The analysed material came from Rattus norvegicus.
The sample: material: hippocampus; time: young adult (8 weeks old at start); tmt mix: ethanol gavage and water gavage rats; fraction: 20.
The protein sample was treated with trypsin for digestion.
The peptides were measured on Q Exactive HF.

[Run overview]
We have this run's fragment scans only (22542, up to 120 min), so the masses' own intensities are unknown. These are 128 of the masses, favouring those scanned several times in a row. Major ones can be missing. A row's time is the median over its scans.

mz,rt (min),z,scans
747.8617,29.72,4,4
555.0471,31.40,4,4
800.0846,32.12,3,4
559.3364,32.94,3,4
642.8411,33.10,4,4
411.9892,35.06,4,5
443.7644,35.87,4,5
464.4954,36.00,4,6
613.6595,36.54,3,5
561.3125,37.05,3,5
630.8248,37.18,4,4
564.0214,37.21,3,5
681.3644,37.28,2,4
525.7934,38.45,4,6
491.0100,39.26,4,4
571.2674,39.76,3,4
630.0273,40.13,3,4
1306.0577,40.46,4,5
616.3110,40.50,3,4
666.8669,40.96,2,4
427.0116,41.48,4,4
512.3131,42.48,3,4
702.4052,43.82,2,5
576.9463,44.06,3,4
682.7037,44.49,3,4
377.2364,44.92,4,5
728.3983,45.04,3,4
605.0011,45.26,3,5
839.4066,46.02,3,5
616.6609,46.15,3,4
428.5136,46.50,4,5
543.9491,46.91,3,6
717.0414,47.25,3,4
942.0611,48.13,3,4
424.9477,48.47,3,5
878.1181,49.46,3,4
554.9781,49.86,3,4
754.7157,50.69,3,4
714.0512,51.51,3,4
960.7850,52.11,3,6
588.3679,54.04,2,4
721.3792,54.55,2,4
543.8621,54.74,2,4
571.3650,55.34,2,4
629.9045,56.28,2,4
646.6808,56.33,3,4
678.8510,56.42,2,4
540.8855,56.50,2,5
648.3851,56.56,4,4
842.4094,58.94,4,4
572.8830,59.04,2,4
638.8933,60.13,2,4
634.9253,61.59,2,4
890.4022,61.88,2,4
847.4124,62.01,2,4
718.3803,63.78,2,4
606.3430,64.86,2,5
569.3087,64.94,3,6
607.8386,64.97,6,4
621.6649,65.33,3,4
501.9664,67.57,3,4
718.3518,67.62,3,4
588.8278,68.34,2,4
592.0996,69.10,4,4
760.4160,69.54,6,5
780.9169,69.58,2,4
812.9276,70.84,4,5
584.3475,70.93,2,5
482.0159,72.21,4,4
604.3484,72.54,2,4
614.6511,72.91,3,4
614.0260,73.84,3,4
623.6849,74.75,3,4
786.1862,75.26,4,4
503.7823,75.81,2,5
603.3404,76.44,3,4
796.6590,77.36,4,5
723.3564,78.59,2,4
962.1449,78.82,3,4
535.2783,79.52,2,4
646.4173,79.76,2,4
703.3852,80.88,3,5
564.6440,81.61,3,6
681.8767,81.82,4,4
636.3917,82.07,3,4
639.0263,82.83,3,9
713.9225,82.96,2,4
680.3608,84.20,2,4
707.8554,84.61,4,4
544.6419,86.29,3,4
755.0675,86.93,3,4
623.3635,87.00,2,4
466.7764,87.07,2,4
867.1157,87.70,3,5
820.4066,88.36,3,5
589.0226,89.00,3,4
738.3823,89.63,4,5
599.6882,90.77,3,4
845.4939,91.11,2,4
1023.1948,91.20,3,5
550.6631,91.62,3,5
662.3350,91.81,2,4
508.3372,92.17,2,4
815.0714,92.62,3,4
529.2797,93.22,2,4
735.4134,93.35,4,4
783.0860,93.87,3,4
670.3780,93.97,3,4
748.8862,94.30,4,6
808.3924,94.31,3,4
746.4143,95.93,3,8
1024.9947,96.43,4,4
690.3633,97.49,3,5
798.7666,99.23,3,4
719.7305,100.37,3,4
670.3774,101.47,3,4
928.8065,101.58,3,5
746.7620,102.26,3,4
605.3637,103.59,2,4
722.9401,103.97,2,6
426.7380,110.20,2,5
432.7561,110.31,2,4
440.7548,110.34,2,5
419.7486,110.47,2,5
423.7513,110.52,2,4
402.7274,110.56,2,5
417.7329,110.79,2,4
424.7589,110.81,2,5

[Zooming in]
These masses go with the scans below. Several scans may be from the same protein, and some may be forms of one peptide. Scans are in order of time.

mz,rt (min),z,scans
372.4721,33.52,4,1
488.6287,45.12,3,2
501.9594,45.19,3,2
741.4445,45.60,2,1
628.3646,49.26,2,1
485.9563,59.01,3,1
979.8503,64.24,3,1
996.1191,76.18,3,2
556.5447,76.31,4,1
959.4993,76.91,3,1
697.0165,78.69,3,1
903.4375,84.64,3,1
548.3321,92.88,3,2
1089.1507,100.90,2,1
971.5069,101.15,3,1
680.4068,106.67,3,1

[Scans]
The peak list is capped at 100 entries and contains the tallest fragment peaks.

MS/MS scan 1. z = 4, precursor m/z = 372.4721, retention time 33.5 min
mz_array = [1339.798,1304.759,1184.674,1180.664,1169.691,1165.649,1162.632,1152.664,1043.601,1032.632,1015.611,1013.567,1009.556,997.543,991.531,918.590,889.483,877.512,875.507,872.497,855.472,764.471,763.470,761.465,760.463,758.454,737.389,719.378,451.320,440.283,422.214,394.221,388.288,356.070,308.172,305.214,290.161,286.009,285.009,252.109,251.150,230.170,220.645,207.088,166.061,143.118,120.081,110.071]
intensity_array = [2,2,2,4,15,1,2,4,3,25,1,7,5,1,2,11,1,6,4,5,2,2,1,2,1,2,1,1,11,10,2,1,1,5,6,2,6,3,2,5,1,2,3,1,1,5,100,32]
First choice: (tmtpro)-FGIHNYK(tmtpro), 0.60
From: Protein kinase C epsilon type (Prkce, P09216), if the peptide is right
Peak assignments: {"451.320": "y1 +K(tmtpro)", "855.472": "b5-H2O", "251.150": "IH internal", "252.109": "HN internal", "308.172": "GIH internal", "422.214": "GIHN internal", "110.071": "Imm-H", "120.081": "Imm-F", "305.214": "whole tag"}

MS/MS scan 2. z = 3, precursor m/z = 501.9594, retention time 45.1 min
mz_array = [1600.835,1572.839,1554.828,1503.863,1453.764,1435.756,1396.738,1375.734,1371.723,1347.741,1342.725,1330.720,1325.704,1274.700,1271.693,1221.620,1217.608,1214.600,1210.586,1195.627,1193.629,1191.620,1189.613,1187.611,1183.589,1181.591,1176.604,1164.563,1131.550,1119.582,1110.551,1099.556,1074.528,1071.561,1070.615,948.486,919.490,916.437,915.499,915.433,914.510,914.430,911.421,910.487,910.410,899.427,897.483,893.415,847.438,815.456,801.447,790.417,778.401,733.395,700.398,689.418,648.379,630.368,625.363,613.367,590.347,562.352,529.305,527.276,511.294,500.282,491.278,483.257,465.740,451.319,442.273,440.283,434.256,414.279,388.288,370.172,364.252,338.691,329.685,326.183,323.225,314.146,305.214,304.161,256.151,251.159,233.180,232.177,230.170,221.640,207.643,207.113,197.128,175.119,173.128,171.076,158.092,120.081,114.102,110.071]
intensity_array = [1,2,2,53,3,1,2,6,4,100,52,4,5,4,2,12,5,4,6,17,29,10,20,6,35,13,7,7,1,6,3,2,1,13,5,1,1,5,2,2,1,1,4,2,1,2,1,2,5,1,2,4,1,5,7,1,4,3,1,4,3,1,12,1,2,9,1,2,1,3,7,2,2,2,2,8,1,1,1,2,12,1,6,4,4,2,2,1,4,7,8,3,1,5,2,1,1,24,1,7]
First choice: no peptide assigned

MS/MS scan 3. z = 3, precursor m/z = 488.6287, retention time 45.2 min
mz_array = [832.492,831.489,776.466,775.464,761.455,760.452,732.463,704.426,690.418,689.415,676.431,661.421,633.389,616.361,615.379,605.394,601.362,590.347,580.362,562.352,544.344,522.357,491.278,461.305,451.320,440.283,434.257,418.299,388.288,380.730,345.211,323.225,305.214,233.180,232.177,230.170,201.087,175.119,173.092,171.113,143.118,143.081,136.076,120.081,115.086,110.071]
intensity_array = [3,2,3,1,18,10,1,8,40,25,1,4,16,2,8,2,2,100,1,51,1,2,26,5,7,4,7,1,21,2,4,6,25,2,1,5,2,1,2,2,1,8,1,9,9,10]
First choice: (tmtpro)-EGVVAAAE(-h2o)K(tmtpro), 0.90
From: Beta-synuclein (Sncb, Q63754) (or a close relative)
Peak assignments: {"451.320": "y1 +K(tmtpro)", "562.352": "y2 +E(-h2o)", "633.389": "y3 +A", "704.426": "y4 +A", "775.464": "y5 +A", "434.257": "b1 +(tmtpro)-E", "491.278": "b2 +G", "590.347": "b3 +V", "689.415": "b4 +V", "760.452": "b5 +A", "831.489": "b6 +A", "544.344": "y2-H2O", "615.379": "y3-H2O", "616.361": "y3-NH3", "661.421": "a4", "115.086": "AA-CO internal", "143.081": "AA internal", "143.118": "VA-CO internal", "171.113": "VA internal", "305.214": "whole tag"}

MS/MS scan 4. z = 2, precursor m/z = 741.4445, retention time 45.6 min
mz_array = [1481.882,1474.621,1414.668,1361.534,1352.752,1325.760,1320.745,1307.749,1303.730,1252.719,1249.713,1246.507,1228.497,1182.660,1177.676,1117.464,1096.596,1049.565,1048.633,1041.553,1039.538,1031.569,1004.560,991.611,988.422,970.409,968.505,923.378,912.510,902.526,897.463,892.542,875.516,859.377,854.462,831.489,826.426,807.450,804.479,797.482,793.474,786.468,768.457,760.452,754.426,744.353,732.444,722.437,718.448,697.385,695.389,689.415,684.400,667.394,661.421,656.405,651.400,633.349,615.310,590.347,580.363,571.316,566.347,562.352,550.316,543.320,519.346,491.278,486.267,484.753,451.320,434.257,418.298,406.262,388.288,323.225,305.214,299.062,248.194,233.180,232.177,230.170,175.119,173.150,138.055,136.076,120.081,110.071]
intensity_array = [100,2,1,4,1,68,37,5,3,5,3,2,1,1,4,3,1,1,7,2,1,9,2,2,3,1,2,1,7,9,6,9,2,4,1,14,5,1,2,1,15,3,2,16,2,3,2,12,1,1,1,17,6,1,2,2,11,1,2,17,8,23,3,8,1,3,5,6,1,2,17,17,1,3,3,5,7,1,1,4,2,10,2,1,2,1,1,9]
Against scan 3, this peptide measures about 18.01 Da heavier. The peaks in common include that scan's b1, b2, b3, b4, b5, b6 and y1. Moved by the same mass: scan 3's y2 to 580.363, y3 to 651.400, y4 to 722.437, y5 to 793.474.
First choice: (tmtpro)-EGVVAAAEK(tmtpro), 0.99
From: Beta-synuclein (Sncb, Q63754) (or a close relative)
Peak assignments: {"451.320": "y1 +K(tmtpro)", "580.363": "y2 +E", "651.400": "y3 +A", "722.437": "y4 +A", "793.474": "y5 +A", "892.542": "y6 +V", "991.611": "y7 +V", "1048.633": "y8 +G", "434.257": "b1 +(tmtpro)-E", "491.278": "b2 +G", "590.347": "b3 +V", "689.415": "b4 +V", "760.452": "b5 +A", "831.489": "b6 +A", "902.526": "b7 +A", "1031.569": "b8 +E", "875.516": "y6-NH3", "406.262": "a1", "562.352": "a3", "661.421": "a4", "732.444": "precursor-H2O++", "1481.882": "precursor", "305.214": "whole tag"}
Likely interfering peptide: (tmtpro)-GTSFEAAAASGGSASSEK(tmtpro), charge 3, m/z 741.72; its peaks: b3 550.316, y3 667.394, b4 697.385, y4 754.426, b5 826.426, b6 897.463, b7 968.505, b8 1039.538

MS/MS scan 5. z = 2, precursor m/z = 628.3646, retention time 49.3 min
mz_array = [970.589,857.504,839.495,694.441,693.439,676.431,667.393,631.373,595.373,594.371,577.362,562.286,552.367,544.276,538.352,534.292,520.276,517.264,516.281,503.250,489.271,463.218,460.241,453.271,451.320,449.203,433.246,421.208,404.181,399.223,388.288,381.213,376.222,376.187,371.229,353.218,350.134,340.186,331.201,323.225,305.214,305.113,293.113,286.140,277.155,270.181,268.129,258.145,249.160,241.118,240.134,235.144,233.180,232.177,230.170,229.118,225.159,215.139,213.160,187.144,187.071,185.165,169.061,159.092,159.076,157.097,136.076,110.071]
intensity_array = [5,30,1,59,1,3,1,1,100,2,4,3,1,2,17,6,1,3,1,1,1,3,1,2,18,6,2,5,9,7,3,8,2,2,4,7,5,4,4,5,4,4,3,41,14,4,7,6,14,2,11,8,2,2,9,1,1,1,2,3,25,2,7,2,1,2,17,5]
First choice: EGVLYVGSK(tmtpro), 0.99
From: Beta-synuclein (Sncb, Q63754) (or a close relative)
Peak assignments: {"451.320": "y1 +K(tmtpro)", "538.352": "y2 +S", "595.373": "y3 +G", "694.441": "y4 +V", "857.504": "y5 +Y", "970.589": "y6 +L", "187.071": "b2 +EG", "286.140": "b3 +V", "399.223": "b4 +L", "562.286": "b5 +Y", "577.362": "y3-H2O", "676.431": "y4-H2O", "839.495": "y5-H2O", "169.061": "b2-H2O", "268.129": "b3-H2O", "381.213": "b4-H2O", "544.276": "b5-H2O", "159.076": "a2", "258.145": "a3", "371.229": "a4", "534.292": "a5", "157.097": "GV internal", "185.165": "VL-CO internal", "213.160": "VL internal", "249.160": "LY-CO internal", "270.181": "GVL internal", "277.155": "LY internal", "376.222": "VLY internal", "433.246": "GVLY internal", "136.076": "Imm-Y", "305.214": "whole tag"}

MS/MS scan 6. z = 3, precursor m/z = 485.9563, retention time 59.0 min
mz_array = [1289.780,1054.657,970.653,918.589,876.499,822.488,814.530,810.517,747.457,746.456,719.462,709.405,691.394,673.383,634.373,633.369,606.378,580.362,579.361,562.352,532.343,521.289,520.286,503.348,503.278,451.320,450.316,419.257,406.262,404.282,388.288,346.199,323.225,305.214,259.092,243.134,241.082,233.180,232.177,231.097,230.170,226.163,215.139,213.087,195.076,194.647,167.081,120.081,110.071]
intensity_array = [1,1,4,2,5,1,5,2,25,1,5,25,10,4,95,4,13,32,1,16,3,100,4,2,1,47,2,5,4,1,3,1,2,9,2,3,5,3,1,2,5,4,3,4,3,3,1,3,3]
First choice: (tmtpro)-TDLLEEK(tmtpro), 0.50 / (tmtpro)-TDLIEEK(tmtpro), 0.50
From: Guanine nucleotide-binding protein subunit alpha-13 (Gna13, Q6Q7Y5)
Peak assignments for the first candidate: {"451.320": "y1 +K(tmtpro)", "226.163": "y1++", "580.362": "y2 +E", "709.405": "y3 +E", "822.488": "y4 +L", "406.262": "b1 +(tmtpro)-T", "521.289": "b2 +D", "634.373": "b3 +L", "747.457": "b4 +L", "876.499": "b5 +E", "562.352": "y2-H2O", "691.394": "y3-H2O", "346.199": "y3-H2O++", "503.278": "b2-H2O", "606.378": "a3", "719.462": "a4", "215.139": "LE-CO internal", "231.097": "EE-CO internal", "241.082": "EE-H2O internal", "243.134": "LE internal", "259.092": "EE internal", "305.214": "whole tag"}

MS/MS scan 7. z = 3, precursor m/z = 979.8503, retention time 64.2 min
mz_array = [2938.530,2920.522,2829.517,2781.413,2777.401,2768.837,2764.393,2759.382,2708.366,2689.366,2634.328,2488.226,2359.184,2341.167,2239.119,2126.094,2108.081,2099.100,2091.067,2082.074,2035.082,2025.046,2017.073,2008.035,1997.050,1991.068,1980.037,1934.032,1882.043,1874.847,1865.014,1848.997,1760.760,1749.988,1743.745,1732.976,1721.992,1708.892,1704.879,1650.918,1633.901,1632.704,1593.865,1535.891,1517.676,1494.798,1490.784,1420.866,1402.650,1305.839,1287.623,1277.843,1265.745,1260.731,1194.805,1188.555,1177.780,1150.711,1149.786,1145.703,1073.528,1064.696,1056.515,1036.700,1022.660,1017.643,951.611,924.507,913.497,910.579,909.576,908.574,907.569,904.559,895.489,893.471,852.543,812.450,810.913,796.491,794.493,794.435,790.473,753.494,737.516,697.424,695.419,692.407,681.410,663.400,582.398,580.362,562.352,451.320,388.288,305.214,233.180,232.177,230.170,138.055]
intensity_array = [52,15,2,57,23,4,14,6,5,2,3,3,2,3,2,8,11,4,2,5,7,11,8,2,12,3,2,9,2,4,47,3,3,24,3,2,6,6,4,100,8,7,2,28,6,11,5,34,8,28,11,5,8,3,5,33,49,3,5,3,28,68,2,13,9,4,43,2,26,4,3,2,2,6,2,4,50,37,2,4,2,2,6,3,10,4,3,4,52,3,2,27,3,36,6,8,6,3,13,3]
First choice: (tmtpro)-K(tmtpro)DVILQDDDVDC(cam)TMTEK(tmtpro), 0.99
From: Protein kinase C epsilon type (Prkce, P09216)
Peak assignments: {"451.320": "y1 +K(tmtpro)", "580.362": "y2 +E", "681.410": "y3 +T", "812.450": "y4 +M", "913.497": "y5 +T", "1073.528": "y6 +C(cam)", "1188.555": "y7 +D", "1287.623": "y8 +V", "1402.650": "y9 +D", "1517.676": "y10 +D", "1632.704": "y11 +D", "1760.760": "y12 +Q", "737.516": "b1 +(tmtpro)-K(tmtpro)", "852.543": "b2 +D", "951.611": "b3 +V", "1064.696": "b4 +I", "1177.780": "b5 +L", "1305.839": "b6 +Q", "1420.866": "b7 +D", "1535.891": "b8 +D", "1650.918": "b9 +D", "1749.988": "b10 +V", "1865.014": "b11 +D", "2025.046": "b12 +C(cam)", "2126.094": "b13 +T", "562.352": "y2-H2O", "663.400": "y3-H2O", "794.435": "y4-H2O", "895.489": "y5-H2O", "1743.745": "y12-NH3", "1633.901": "b9-NH3", "2108.081": "b13-H2O", "2239.119": "b14-H2O", "2341.167": "b15-NH3", "1036.700": "a4", "1149.786": "a5", "1277.843": "a6", "1721.992": "a10", "1997.050": "a12", "305.214": "whole tag"}

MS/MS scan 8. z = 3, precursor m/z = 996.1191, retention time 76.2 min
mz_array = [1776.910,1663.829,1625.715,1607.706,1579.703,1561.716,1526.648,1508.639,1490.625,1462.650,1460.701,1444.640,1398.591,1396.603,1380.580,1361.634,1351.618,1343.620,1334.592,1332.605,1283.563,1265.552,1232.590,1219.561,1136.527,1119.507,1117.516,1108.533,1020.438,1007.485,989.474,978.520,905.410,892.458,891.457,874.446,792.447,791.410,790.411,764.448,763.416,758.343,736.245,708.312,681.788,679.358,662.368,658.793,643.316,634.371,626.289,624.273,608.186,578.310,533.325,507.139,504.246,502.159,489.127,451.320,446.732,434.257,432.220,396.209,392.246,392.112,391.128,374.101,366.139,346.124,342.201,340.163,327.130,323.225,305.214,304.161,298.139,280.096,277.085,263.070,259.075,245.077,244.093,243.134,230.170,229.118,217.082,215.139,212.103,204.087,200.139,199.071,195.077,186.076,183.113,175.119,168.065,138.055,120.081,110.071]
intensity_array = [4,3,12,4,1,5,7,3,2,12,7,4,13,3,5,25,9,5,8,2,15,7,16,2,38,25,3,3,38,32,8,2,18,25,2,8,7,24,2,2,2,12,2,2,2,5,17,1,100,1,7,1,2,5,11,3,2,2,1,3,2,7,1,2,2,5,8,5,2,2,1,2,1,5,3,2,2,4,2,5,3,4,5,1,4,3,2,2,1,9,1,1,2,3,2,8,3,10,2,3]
First choice: (tmtpro)-EVEETDEM(ox)DQVELVDFDPNQER, 0.99
From: DnaJ homolog subfamily A member 1 (Dnaja1, P63036)
Peak assignments: {"175.119": "y1 +R", "304.161": "y2 +E", "432.220": "y3 +Q", "643.316": "y5 +PN", "758.343": "y6 +D", "905.410": "y7 +F", "1020.438": "y8 +D", "1119.507": "y9 +V", "1232.590": "y10 +L", "1361.634": "y11 +E", "1460.701": "y12 +V", "434.257": "b1 +(tmtpro)-E", "533.325": "b2 +V", "662.368": "b3 +E", "791.410": "b4 +E", "892.458": "b5 +T", "1007.485": "b6 +D", "1136.527": "b7 +E", "1283.563": "b8 +M(ox)", "1398.591": "b9 +D", "1526.648": "b10 +Q", "1625.715": "b11 +V", "626.289": "y5-NH3", "1343.620": "y11-H2O", "874.446": "b5-H2O", "989.474": "b6-H2O", "1219.561": "b8-CH4SO", "1265.552": "b8-H2O", "1334.592": "b9-CH4SO", "1380.580": "b9-H2O", "1462.650": "b10-CH4SO", "1508.639": "b10-H2O", "1561.716": "b11-CH4SO", "1607.706": "b11-H2O", "634.371": "a3", "763.416": "a4", "1108.533": "a7", "199.071": "TD-H2O internal", "212.103": "PN internal", "215.139": "EL-CO internal", "217.082": "TD internal", "229.118": "VE internal", "243.134": "EL internal", "244.093": "DQ internal", "245.077": "DE internal", "259.075": "EM(ox)-H2O internal", "263.070": "M(ox)D internal", "277.085": "EM(ox) internal", "327.130": "DPN internal", "340.163": "PNQ internal", "342.201": "VEL internal", "346.124": "ETD internal", "374.101": "DEM(ox)-H2O internal", "391.128": "M(ox)DQ internal", "392.112": "DEM(ox) internal", "507.139": "DEM(ox)D internal", "120.081": "Imm-F", "305.214": "whole tag"}

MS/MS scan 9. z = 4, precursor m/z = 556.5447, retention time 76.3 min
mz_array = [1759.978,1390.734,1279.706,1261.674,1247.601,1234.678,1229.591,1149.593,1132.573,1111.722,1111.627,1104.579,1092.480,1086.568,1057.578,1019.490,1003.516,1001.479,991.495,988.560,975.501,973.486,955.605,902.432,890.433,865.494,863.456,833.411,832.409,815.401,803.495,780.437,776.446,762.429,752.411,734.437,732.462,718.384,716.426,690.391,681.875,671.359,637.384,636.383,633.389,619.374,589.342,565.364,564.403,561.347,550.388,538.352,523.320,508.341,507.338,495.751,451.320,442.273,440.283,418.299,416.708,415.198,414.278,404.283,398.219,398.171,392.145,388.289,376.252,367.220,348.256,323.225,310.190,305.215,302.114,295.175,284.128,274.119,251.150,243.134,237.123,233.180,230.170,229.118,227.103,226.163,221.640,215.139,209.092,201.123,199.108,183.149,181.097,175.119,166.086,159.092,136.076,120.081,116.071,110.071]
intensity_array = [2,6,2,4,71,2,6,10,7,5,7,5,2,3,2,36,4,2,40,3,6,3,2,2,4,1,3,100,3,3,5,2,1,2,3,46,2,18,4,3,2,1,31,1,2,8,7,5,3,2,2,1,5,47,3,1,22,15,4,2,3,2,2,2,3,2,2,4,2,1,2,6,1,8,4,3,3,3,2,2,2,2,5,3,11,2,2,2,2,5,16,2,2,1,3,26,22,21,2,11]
First choice: (tmtpro)-HFEDWIDLEPEGK(tmtpro), 0.99
From: Protein kinase C epsilon type (Prkce, P09216)
Peak assignments: {"451.320": "y1 +K(tmtpro)", "226.163": "y1++", "508.341": "y2 +G", "637.384": "y3 +E", "734.437": "y4 +P", "442.273": "b1 +(tmtpro)-H", "221.640": "b1++", "589.342": "b2 +F", "295.175": "b2++", "718.384": "b3 +E", "833.411": "b4 +D", "1019.490": "b5 +W", "1132.573": "b6 +I", "1247.601": "b7 +D", "619.374": "y3-H2O", "310.190": "y3-H2O++", "716.426": "y4-H2O", "815.401": "b4-H2O", "1001.479": "b5-H2O", "1229.591": "b7-H2O", "414.278": "a1", "561.347": "a2", "690.391": "a3", "991.495": "a5", "1104.579": "a6", "199.108": "EP-CO internal", "201.123": "ID-CO internal", "209.092": "EP-H2O internal", "215.139": "LE-CO internal", "227.103": "EP internal", "229.118": "ID internal", "243.134": "LE internal", "274.119": "DW-CO internal", "302.114": "DW internal", "392.145": "FED internal", "415.198": "DWI internal", "110.071": "Imm-H", "120.081": "Imm-F", "159.092": "Imm-W", "305.215": "whole tag"}

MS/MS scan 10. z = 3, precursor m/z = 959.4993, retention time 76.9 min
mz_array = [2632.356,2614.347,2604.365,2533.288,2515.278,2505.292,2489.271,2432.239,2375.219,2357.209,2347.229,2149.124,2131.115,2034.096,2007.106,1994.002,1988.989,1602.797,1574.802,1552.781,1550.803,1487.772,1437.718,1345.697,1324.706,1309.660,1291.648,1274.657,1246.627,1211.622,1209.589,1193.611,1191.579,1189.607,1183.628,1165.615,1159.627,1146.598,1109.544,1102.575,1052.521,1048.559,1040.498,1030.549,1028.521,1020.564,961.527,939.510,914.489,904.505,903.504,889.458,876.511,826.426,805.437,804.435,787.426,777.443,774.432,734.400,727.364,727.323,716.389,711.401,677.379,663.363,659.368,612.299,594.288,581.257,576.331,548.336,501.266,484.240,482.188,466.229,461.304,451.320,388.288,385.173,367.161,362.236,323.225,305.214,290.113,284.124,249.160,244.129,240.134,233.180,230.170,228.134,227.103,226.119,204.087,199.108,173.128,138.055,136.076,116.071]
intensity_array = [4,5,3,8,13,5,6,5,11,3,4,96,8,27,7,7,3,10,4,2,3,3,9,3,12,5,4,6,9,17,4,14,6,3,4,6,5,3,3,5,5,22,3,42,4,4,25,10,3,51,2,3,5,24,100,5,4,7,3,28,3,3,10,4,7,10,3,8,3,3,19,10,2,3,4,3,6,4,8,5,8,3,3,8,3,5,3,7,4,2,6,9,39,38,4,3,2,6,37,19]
First choice: (tmtpro)-GVN(deam)TGAVGSYIYDK(tmtpro)DPEGTVQP, 0.99
From: Cysteine-rich protein 2 (Crip2, P36201)
Peak assignments: {"116.071": "y1 +P", "244.129": "y2 +Q", "501.266": "y5 +GTV", "727.364": "y7 +PE", "1552.781": "y11", "362.236": "b1 +(tmtpro)-G", "461.304": "b2 +V", "576.331": "b3 +N(deam)", "677.379": "b4 +T", "734.400": "b5 +G", "805.437": "b6 +A", "904.505": "b7 +V", "961.527": "b8 +G", "1048.559": "b9 +S", "1211.622": "b10 +Y", "1324.706": "b11 +I", "1487.772": "b12 +Y", "1602.797": "b13 +D", "226.119": "y2-H2O", "227.103": "y2-NH3", "484.240": "y5-NH3", "612.299": "y6-H2O", "659.368": "b4-H2O", "716.389": "b5-H2O", "787.426": "b6-H2O", "1030.549": "b9-H2O", "1193.611": "b10-H2O", "548.336": "a3", "777.443": "a6", "876.511": "a7", "1020.564": "a9", "1183.628": "a10", "1574.802": "a13", "228.134": "VQ internal", "284.124": "PEG internal", "385.173": "PEGT internal", "663.363": "DK(tmtpro)D internal", "711.401": "YDK(tmtpro) internal", "774.432": "K(tmtpro)DPE internal", "826.426": "YDK(tmtpro)D internal", "136.076": "Imm-Y", "305.214": "whole tag"}

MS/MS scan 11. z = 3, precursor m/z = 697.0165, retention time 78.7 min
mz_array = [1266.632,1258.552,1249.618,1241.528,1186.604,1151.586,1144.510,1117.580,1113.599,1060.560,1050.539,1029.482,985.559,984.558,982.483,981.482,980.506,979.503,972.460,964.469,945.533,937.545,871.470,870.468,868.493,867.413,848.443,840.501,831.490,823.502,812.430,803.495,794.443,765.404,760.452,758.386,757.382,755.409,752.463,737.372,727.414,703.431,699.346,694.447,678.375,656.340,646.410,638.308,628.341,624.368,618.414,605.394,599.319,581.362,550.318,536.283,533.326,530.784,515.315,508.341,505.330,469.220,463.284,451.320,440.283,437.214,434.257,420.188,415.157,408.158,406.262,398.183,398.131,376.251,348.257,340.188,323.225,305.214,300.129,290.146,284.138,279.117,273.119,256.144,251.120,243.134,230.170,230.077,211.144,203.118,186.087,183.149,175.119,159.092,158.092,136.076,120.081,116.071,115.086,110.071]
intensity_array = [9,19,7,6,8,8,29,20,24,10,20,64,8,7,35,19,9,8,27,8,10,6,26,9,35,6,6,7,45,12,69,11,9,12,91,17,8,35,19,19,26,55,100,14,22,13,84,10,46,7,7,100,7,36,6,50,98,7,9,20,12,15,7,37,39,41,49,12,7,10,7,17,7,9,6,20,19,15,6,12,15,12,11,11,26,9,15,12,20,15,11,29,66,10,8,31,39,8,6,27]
First choice: (tmtpro)-EVLGGANDGC(cam)LYVFDR, 0.99
From: DDB1- and CUL4-associated factor 11 (Dcaf11, Q5M9G8)
Peak assignments: {"175.119": "y1 +R", "290.146": "y2 +D", "437.214": "y3 +F", "536.283": "y4 +V", "699.346": "y5 +Y", "812.430": "y6 +L", "972.460": "y7 +C(cam)", "1029.482": "y8 +G", "1144.510": "y9 +D", "1258.552": "y10 +N", "434.257": "b1 +(tmtpro)-E", "533.326": "b2 +V", "646.410": "b3 +L", "703.431": "b4 +G", "760.452": "b5 +G", "831.490": "b6 +A", "945.533": "b7 +N", "1060.560": "b8 +D", "1117.580": "b9 +G", "158.092": "y1-NH3", "273.119": "y2-NH3", "420.188": "y3-NH3", "1241.528": "y10-NH3", "515.315": "b2-H2O", "406.262": "a1", "505.330": "a2", "618.414": "a3", "803.495": "a6", "186.087": "AN internal", "230.077": "ND internal", "300.129": "GGAN internal", "120.081": "Imm-F", "136.076": "Imm-Y", "305.214": "whole tag"}
Likely interfering peptide: (tmtpro)-MYGVLPWNAFPGK(tmtpro), charge 3, m/z 696.72; its peaks: y1 451.320, y2 508.341, b2 599.319, y3 605.394, b3 656.340, y4 752.463, b4 755.409, y5 823.502, b5 868.493, y6 937.545

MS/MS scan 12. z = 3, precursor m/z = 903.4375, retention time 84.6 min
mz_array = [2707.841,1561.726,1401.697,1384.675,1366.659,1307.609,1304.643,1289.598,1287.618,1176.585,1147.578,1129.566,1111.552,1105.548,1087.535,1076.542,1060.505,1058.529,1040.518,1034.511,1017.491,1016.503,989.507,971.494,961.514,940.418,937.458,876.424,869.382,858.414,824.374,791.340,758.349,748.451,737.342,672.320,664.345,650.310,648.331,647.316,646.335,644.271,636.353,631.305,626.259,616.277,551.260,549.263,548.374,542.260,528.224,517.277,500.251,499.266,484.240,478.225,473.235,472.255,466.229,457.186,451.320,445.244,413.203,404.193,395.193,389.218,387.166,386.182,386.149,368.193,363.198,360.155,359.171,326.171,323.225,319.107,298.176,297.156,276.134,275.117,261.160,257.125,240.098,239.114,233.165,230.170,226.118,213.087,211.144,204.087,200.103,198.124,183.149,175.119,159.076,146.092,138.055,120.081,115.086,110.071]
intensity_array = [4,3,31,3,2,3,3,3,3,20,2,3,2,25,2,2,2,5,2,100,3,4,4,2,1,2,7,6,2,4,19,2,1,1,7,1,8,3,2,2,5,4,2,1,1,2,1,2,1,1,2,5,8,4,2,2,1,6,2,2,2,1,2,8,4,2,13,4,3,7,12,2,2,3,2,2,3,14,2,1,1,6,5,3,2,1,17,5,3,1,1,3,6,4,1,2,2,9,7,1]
First choice: QQFIFPDISAC(cam)PQAAPLSSTADSTR, 0.99
From: Kinase suppressor of ras 1 (Ksr1, A0A8I6AAT0)
Peak assignments: {"175.119": "y1 +R", "363.198": "y3 +ST", "478.225": "y4 +D", "549.263": "y5 +A", "650.310": "y6 +T", "737.342": "y7 +S", "824.374": "y8 +S", "937.458": "y9 +L", "1034.511": "y10 +P", "1105.548": "y11 +A", "1176.585": "y12 +A", "1304.643": "y13 +Q", "1401.697": "y14 +P", "1561.726": "y15 +C(cam)", "257.125": "b2 +QQ", "404.193": "b3 +F", "517.277": "b4 +I", "664.345": "b5 +F", "876.424": "b7 +PD", "989.507": "b8 +I", "1076.542": "b9 +S", "1147.578": "b10 +A", "1307.609": "b11 +C(cam)", "1016.503": "y10-H2O", "1017.491": "y10-NH3", "1087.535": "y11-H2O", "1287.618": "y13-NH3", "1384.675": "y14-NH3", "239.114": "b2-H2O", "240.098": "b2-NH3", "386.182": "b3-H2O", "387.166": "b3-NH3", "499.266": "b4-H2O", "500.251": "b4-NH3", "646.335": "b5-H2O", "647.316": "b5-NH3", "858.414": "b7-H2O", "971.494": "b8-H2O", "1058.529": "b9-H2O", "1129.566": "b10-H2O", "1289.598": "b11-H2O", "636.353": "a5", "961.514": "a8", "159.076": "SA internal", "183.149": "PL-CO internal", "198.124": "PQ-CO internal", "200.103": "QA internal", "211.144": "PL internal", "213.087": "PD internal", "226.118": "PQ internal", "233.165": "FI-CO internal", "261.160": "FI internal", "276.134": "QF internal", "297.156": "PQA internal", "298.176": "PLS internal", "319.107": "SAC(cam) internal", "326.171": "PDI internal", "360.155": "FPD internal", "368.193": "PQAA internal", "386.149": "C(cam)PQ internal", "389.218": "QFI internal", "413.203": "PDIS internal", "457.186": "AC(cam)PQ internal", "484.240": "PDISA internal", "644.271": "PDISAC(cam) internal", "120.081": "Imm-F"}

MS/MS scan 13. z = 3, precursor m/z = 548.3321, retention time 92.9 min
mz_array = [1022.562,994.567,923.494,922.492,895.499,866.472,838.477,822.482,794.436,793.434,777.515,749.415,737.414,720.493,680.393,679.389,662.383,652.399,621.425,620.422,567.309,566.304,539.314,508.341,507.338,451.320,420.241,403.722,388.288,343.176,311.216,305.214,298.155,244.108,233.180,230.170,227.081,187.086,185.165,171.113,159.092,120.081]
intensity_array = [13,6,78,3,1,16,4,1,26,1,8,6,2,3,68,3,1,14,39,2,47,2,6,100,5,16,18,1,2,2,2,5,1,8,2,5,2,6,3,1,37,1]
First choice: (tmtpro)-DFIWGVIGK(tmtpro), 0.99
From: Protein kinase C epsilon type (Prkce, P09216)
Peak assignments: {"451.320": "y1 +K(tmtpro)", "508.341": "y2 +G", "621.425": "y3 +I", "311.216": "y3++", "720.493": "y4 +V", "777.515": "y5 +G", "420.241": "b1 +(tmtpro)-D", "567.309": "b2 +F", "680.393": "b3 +I", "866.472": "b4 +W", "923.494": "b5 +G", "1022.562": "b6 +V", "662.383": "b3-H2O", "539.314": "a2", "652.399": "a3", "838.477": "a4", "895.499": "a5", "994.567": "a6", "171.113": "IG internal", "244.108": "WG internal", "343.176": "WGV internal", "120.081": "Imm-F", "159.092": "Imm-W", "305.214": "whole tag"}

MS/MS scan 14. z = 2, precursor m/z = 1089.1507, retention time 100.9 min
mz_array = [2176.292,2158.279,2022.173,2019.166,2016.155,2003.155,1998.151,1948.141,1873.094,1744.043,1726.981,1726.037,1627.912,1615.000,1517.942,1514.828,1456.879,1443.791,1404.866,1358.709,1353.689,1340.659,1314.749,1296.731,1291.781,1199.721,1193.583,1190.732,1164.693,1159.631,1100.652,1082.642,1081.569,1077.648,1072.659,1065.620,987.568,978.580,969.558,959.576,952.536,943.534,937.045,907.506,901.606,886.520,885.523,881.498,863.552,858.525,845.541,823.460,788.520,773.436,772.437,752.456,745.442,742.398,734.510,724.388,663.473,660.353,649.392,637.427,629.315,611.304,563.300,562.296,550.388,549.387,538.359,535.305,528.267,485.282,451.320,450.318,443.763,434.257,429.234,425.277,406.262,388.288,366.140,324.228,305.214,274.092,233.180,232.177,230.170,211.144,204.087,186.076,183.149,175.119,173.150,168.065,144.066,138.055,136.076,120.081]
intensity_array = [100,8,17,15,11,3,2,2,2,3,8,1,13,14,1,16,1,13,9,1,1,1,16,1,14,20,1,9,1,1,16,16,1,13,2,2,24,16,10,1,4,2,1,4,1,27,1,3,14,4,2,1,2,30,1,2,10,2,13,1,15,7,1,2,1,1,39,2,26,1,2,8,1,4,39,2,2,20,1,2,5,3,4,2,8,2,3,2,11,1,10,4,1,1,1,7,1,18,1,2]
First choice: (tmtpro)-EEPILTLVDEAIVK(tmtpro), 0.99
From: Protein kinase C epsilon type (Prkce, P09216)
Peak assignments: {"451.320": "y1 +K(tmtpro)", "550.388": "y2 +V", "663.473": "y3 +I", "734.510": "y4 +A", "863.552": "y5 +E", "978.580": "y6 +D", "1077.648": "y7 +V", "1190.732": "y8 +L", "1291.781": "y9 +T", "1404.866": "y10 +L", "1517.942": "y11 +I", "1615.000": "y12 +P", "1744.043": "y13 +E", "434.257": "b1 +(tmtpro)-E", "563.300": "b2 +E", "660.353": "b3 +P", "773.436": "b4 +I", "886.520": "b5 +L", "987.568": "b6 +T", "1100.652": "b7 +L", "1199.721": "b8 +V", "1314.749": "b9 +D", "1443.791": "b10 +E", "1514.828": "b11 +A", "1627.912": "b12 +I", "1726.981": "b13 +V", "845.541": "y5-H2O", "1726.037": "y13-H2O", "969.558": "b6-H2O", "1082.642": "b7-H2O", "1296.731": "b9-H2O", "406.262": "a1", "535.305": "a2", "745.442": "a4", "858.525": "a5", "959.576": "a6", "1072.659": "a7", "183.149": "PI-CO internal", "211.144": "PI internal", "324.228": "PIL internal", "425.277": "PILT internal", "429.234": "TLVD internal", "538.359": "PILTL internal", "637.427": "PILTLV internal", "305.214": "whole tag"}

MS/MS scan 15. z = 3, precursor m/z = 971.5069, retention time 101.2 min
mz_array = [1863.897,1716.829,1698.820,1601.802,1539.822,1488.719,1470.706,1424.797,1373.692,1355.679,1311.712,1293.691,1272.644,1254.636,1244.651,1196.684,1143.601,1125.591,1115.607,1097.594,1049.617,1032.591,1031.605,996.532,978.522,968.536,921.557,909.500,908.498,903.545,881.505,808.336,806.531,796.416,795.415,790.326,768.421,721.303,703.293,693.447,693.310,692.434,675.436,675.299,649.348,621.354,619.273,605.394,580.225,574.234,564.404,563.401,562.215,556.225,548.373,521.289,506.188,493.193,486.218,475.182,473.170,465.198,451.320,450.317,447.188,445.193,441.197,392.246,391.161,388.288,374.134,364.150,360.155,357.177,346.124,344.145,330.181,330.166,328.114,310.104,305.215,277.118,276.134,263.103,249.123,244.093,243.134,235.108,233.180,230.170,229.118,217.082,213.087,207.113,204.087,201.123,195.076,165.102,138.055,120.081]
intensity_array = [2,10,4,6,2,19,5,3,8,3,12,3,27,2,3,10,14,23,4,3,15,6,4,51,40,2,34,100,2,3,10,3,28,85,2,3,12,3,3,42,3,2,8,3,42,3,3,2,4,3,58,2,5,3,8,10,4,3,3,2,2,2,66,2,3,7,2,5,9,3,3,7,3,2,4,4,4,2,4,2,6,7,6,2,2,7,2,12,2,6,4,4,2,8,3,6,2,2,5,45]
First choice: (tmtpro)-SEQFISFETDLDFQDLELK(tmtpro), 0.99
From: BMP/retinoic acid-inducible neural-specific protein 1 (Brinp1, Q925T8)
Peak assignments: {"451.320": "y1 +K(tmtpro)", "564.404": "y2 +L", "693.447": "y3 +E", "806.531": "y4 +L", "921.557": "y5 +D", "1049.617": "y6 +Q", "1196.684": "y7 +F", "1311.712": "y8 +D", "1424.797": "y9 +L", "1539.822": "y10 +D", "392.246": "b1 +(tmtpro)-S", "521.289": "b2 +E", "649.348": "b3 +Q", "796.416": "b4 +F", "909.500": "b5 +I", "996.532": "b6 +S", "1143.601": "b7 +F", "1272.644": "b8 +E", "1373.692": "b9 +T", "1488.719": "b10 +D", "1601.802": "b11 +L", "1716.829": "b12 +D", "1863.897": "b13 +F", "675.436": "y3-H2O", "903.545": "y5-H2O", "1031.605": "y6-H2O", "1032.591": "y6-NH3", "1293.691": "y8-H2O", "978.522": "b6-H2O", "1125.591": "b7-H2O", "1254.636": "b8-H2O", "1355.679": "b9-H2O", "1470.706": "b10-H2O", "1698.820": "b12-H2O", "621.354": "a3", "768.421": "a4", "881.505": "a5", "968.536": "a6", "1115.607": "a7", "1244.651": "a8", "201.123": "IS internal", "207.113": "SF-CO internal", "217.082": "TD internal", "229.118": "DL internal", "235.108": "SF internal", "243.134": "LE internal", "244.093": "QD internal", "249.123": "FE-CO internal", "263.103": "DF internal", "276.134": "QF internal", "277.118": "FE internal", "328.114": "ETD-H2O internal", "330.166": "TDL internal", "344.145": "DLD internal", "346.124": "ETD internal", "357.177": "QDL internal", "364.150": "SFE internal", "391.161": "DFQ internal", "445.193": "TDLD internal", "465.198": "SFET internal", "486.218": "QDLE internal", "493.193": "FETD internal", "506.188": "DFQD internal", "120.081": "Imm-F", "305.215": "whole tag"}

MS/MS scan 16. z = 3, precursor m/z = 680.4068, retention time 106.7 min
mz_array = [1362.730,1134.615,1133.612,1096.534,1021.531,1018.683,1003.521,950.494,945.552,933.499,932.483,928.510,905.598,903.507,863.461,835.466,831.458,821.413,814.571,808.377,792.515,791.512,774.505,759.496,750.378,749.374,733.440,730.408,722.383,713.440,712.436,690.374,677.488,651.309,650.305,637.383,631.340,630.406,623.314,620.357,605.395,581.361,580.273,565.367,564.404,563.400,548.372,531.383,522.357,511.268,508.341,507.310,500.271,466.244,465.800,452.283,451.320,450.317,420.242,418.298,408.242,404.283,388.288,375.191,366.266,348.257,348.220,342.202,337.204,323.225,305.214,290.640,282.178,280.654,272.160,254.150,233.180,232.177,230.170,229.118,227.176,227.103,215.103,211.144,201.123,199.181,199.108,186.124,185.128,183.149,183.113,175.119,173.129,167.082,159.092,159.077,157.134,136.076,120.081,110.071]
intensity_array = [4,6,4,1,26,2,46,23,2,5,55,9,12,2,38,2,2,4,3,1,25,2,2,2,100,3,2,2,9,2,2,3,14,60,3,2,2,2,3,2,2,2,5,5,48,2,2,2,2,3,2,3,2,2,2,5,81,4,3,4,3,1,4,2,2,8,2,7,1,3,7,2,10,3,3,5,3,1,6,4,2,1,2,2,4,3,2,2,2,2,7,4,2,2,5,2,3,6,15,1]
First choice: (tmtpro)-DC(cam)AVLSAILDLIK(tmtpro), 0.99
From: ATP-dependent DNA/RNA helicase DHX36 (Dhx36, D4A2Z8)
Peak assignments: {"451.320": "y1 +K(tmtpro)", "564.404": "y2 +I", "677.488": "y3 +L", "792.515": "y4 +D", "905.598": "y5 +L", "1018.683": "y6 +I", "420.242": "b1 +(tmtpro)-D", "580.273": "b2 +C(cam)", "651.309": "b3 +A", "750.378": "b4 +V", "863.461": "b5 +L", "950.494": "b6 +S", "1021.531": "b7 +A", "1134.615": "b8 +I", "1362.730": "b10 +LD", "774.505": "y4-H2O", "932.483": "b6-H2O", "1003.521": "b7-H2O", "623.314": "a3", "722.383": "a4", "835.466": "a5", "157.134": "AI-CO internal", "159.077": "SA internal", "173.129": "LS-CO internal", "183.113": "LS-H2O internal", "185.128": "AI internal", "199.181": "IL-CO internal", "201.123": "LS internal", "227.176": "IL internal", "229.118": "LD internal", "254.150": "LSA-H2O internal", "272.160": "LSA internal", "342.202": "ILD internal", "305.214": "whole tag"}

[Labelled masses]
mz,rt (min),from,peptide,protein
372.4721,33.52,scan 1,(tmtpro)-FGIHNYK(tmtpro) (uncertain),"Prkce, if the peptide is right"
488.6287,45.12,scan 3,(tmtpro)-EGVVAAAE(-h2o)K(tmtpro),Sncb (or a close relative)
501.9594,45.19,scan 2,unlabelled,-
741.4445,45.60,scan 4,(tmtpro)-EGVVAAAEK(tmtpro),Sncb (or a close relative)
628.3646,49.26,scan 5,EGVLYVGSK(tmtpro),Sncb (or a close relative)
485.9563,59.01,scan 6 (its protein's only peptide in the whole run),(tmtpro)-TDLLEEK(tmtpro) (I or L uncertain),Gna13 (rests on one peptide)
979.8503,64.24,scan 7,(tmtpro)-K(tmtpro)DVILQDDDVDC(cam)TMTEK(tmtpro),Prkce
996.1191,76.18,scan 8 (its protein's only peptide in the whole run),(tmtpro)-EVEETDEM(ox)DQVELVDFDPNQER,Dnaja1 (rests on one peptide)
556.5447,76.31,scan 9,(tmtpro)-HFEDWIDLEPEGK(tmtpro),Prkce
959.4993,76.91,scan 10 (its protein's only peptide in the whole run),(tmtpro)-GVN(deam)TGAVGSYIYDK(tmtpro)DPEGTVQP,Crip2 (rests on one peptide)
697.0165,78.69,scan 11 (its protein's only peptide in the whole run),(tmtpro)-EVLGGANDGC(cam)LYVFDR,Dcaf11 (rests on one peptide)
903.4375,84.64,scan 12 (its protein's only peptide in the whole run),QQFIFPDISAC(cam)PQAAPLSSTADSTR,Ksr1 (rests on one peptide)
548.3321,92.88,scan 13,(tmtpro)-DFIWGVIGK(tmtpro),Prkce
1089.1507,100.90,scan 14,(tmtpro)-EEPILTLVDEAIVK(tmtpro),Prkce
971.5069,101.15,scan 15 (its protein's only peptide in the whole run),(tmtpro)-SEQFISFETDLDFQDLELK(tmtpro),Brinp1 (rests on one peptide)
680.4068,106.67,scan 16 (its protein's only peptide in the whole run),(tmtpro)-DC(cam)AVLSAILDLIK(tmtpro),Dhx36 (rests on one peptide)

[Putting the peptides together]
- Scans 3, 4 and 5: 2 peptides of Beta-synuclein (Sncb, Q63754). These scans cover residues 13-21 and 35-43 of its 137 residues. Each could also come from a close relative.
- Scans 7, 9, 13 and 14: 4 peptides of Protein kinase C epsilon type (Prkce, P09216). These scans cover residues 112-124, 188-196, 441-457 and 705-718 of its 737 residues. Scan 1 may belong here too.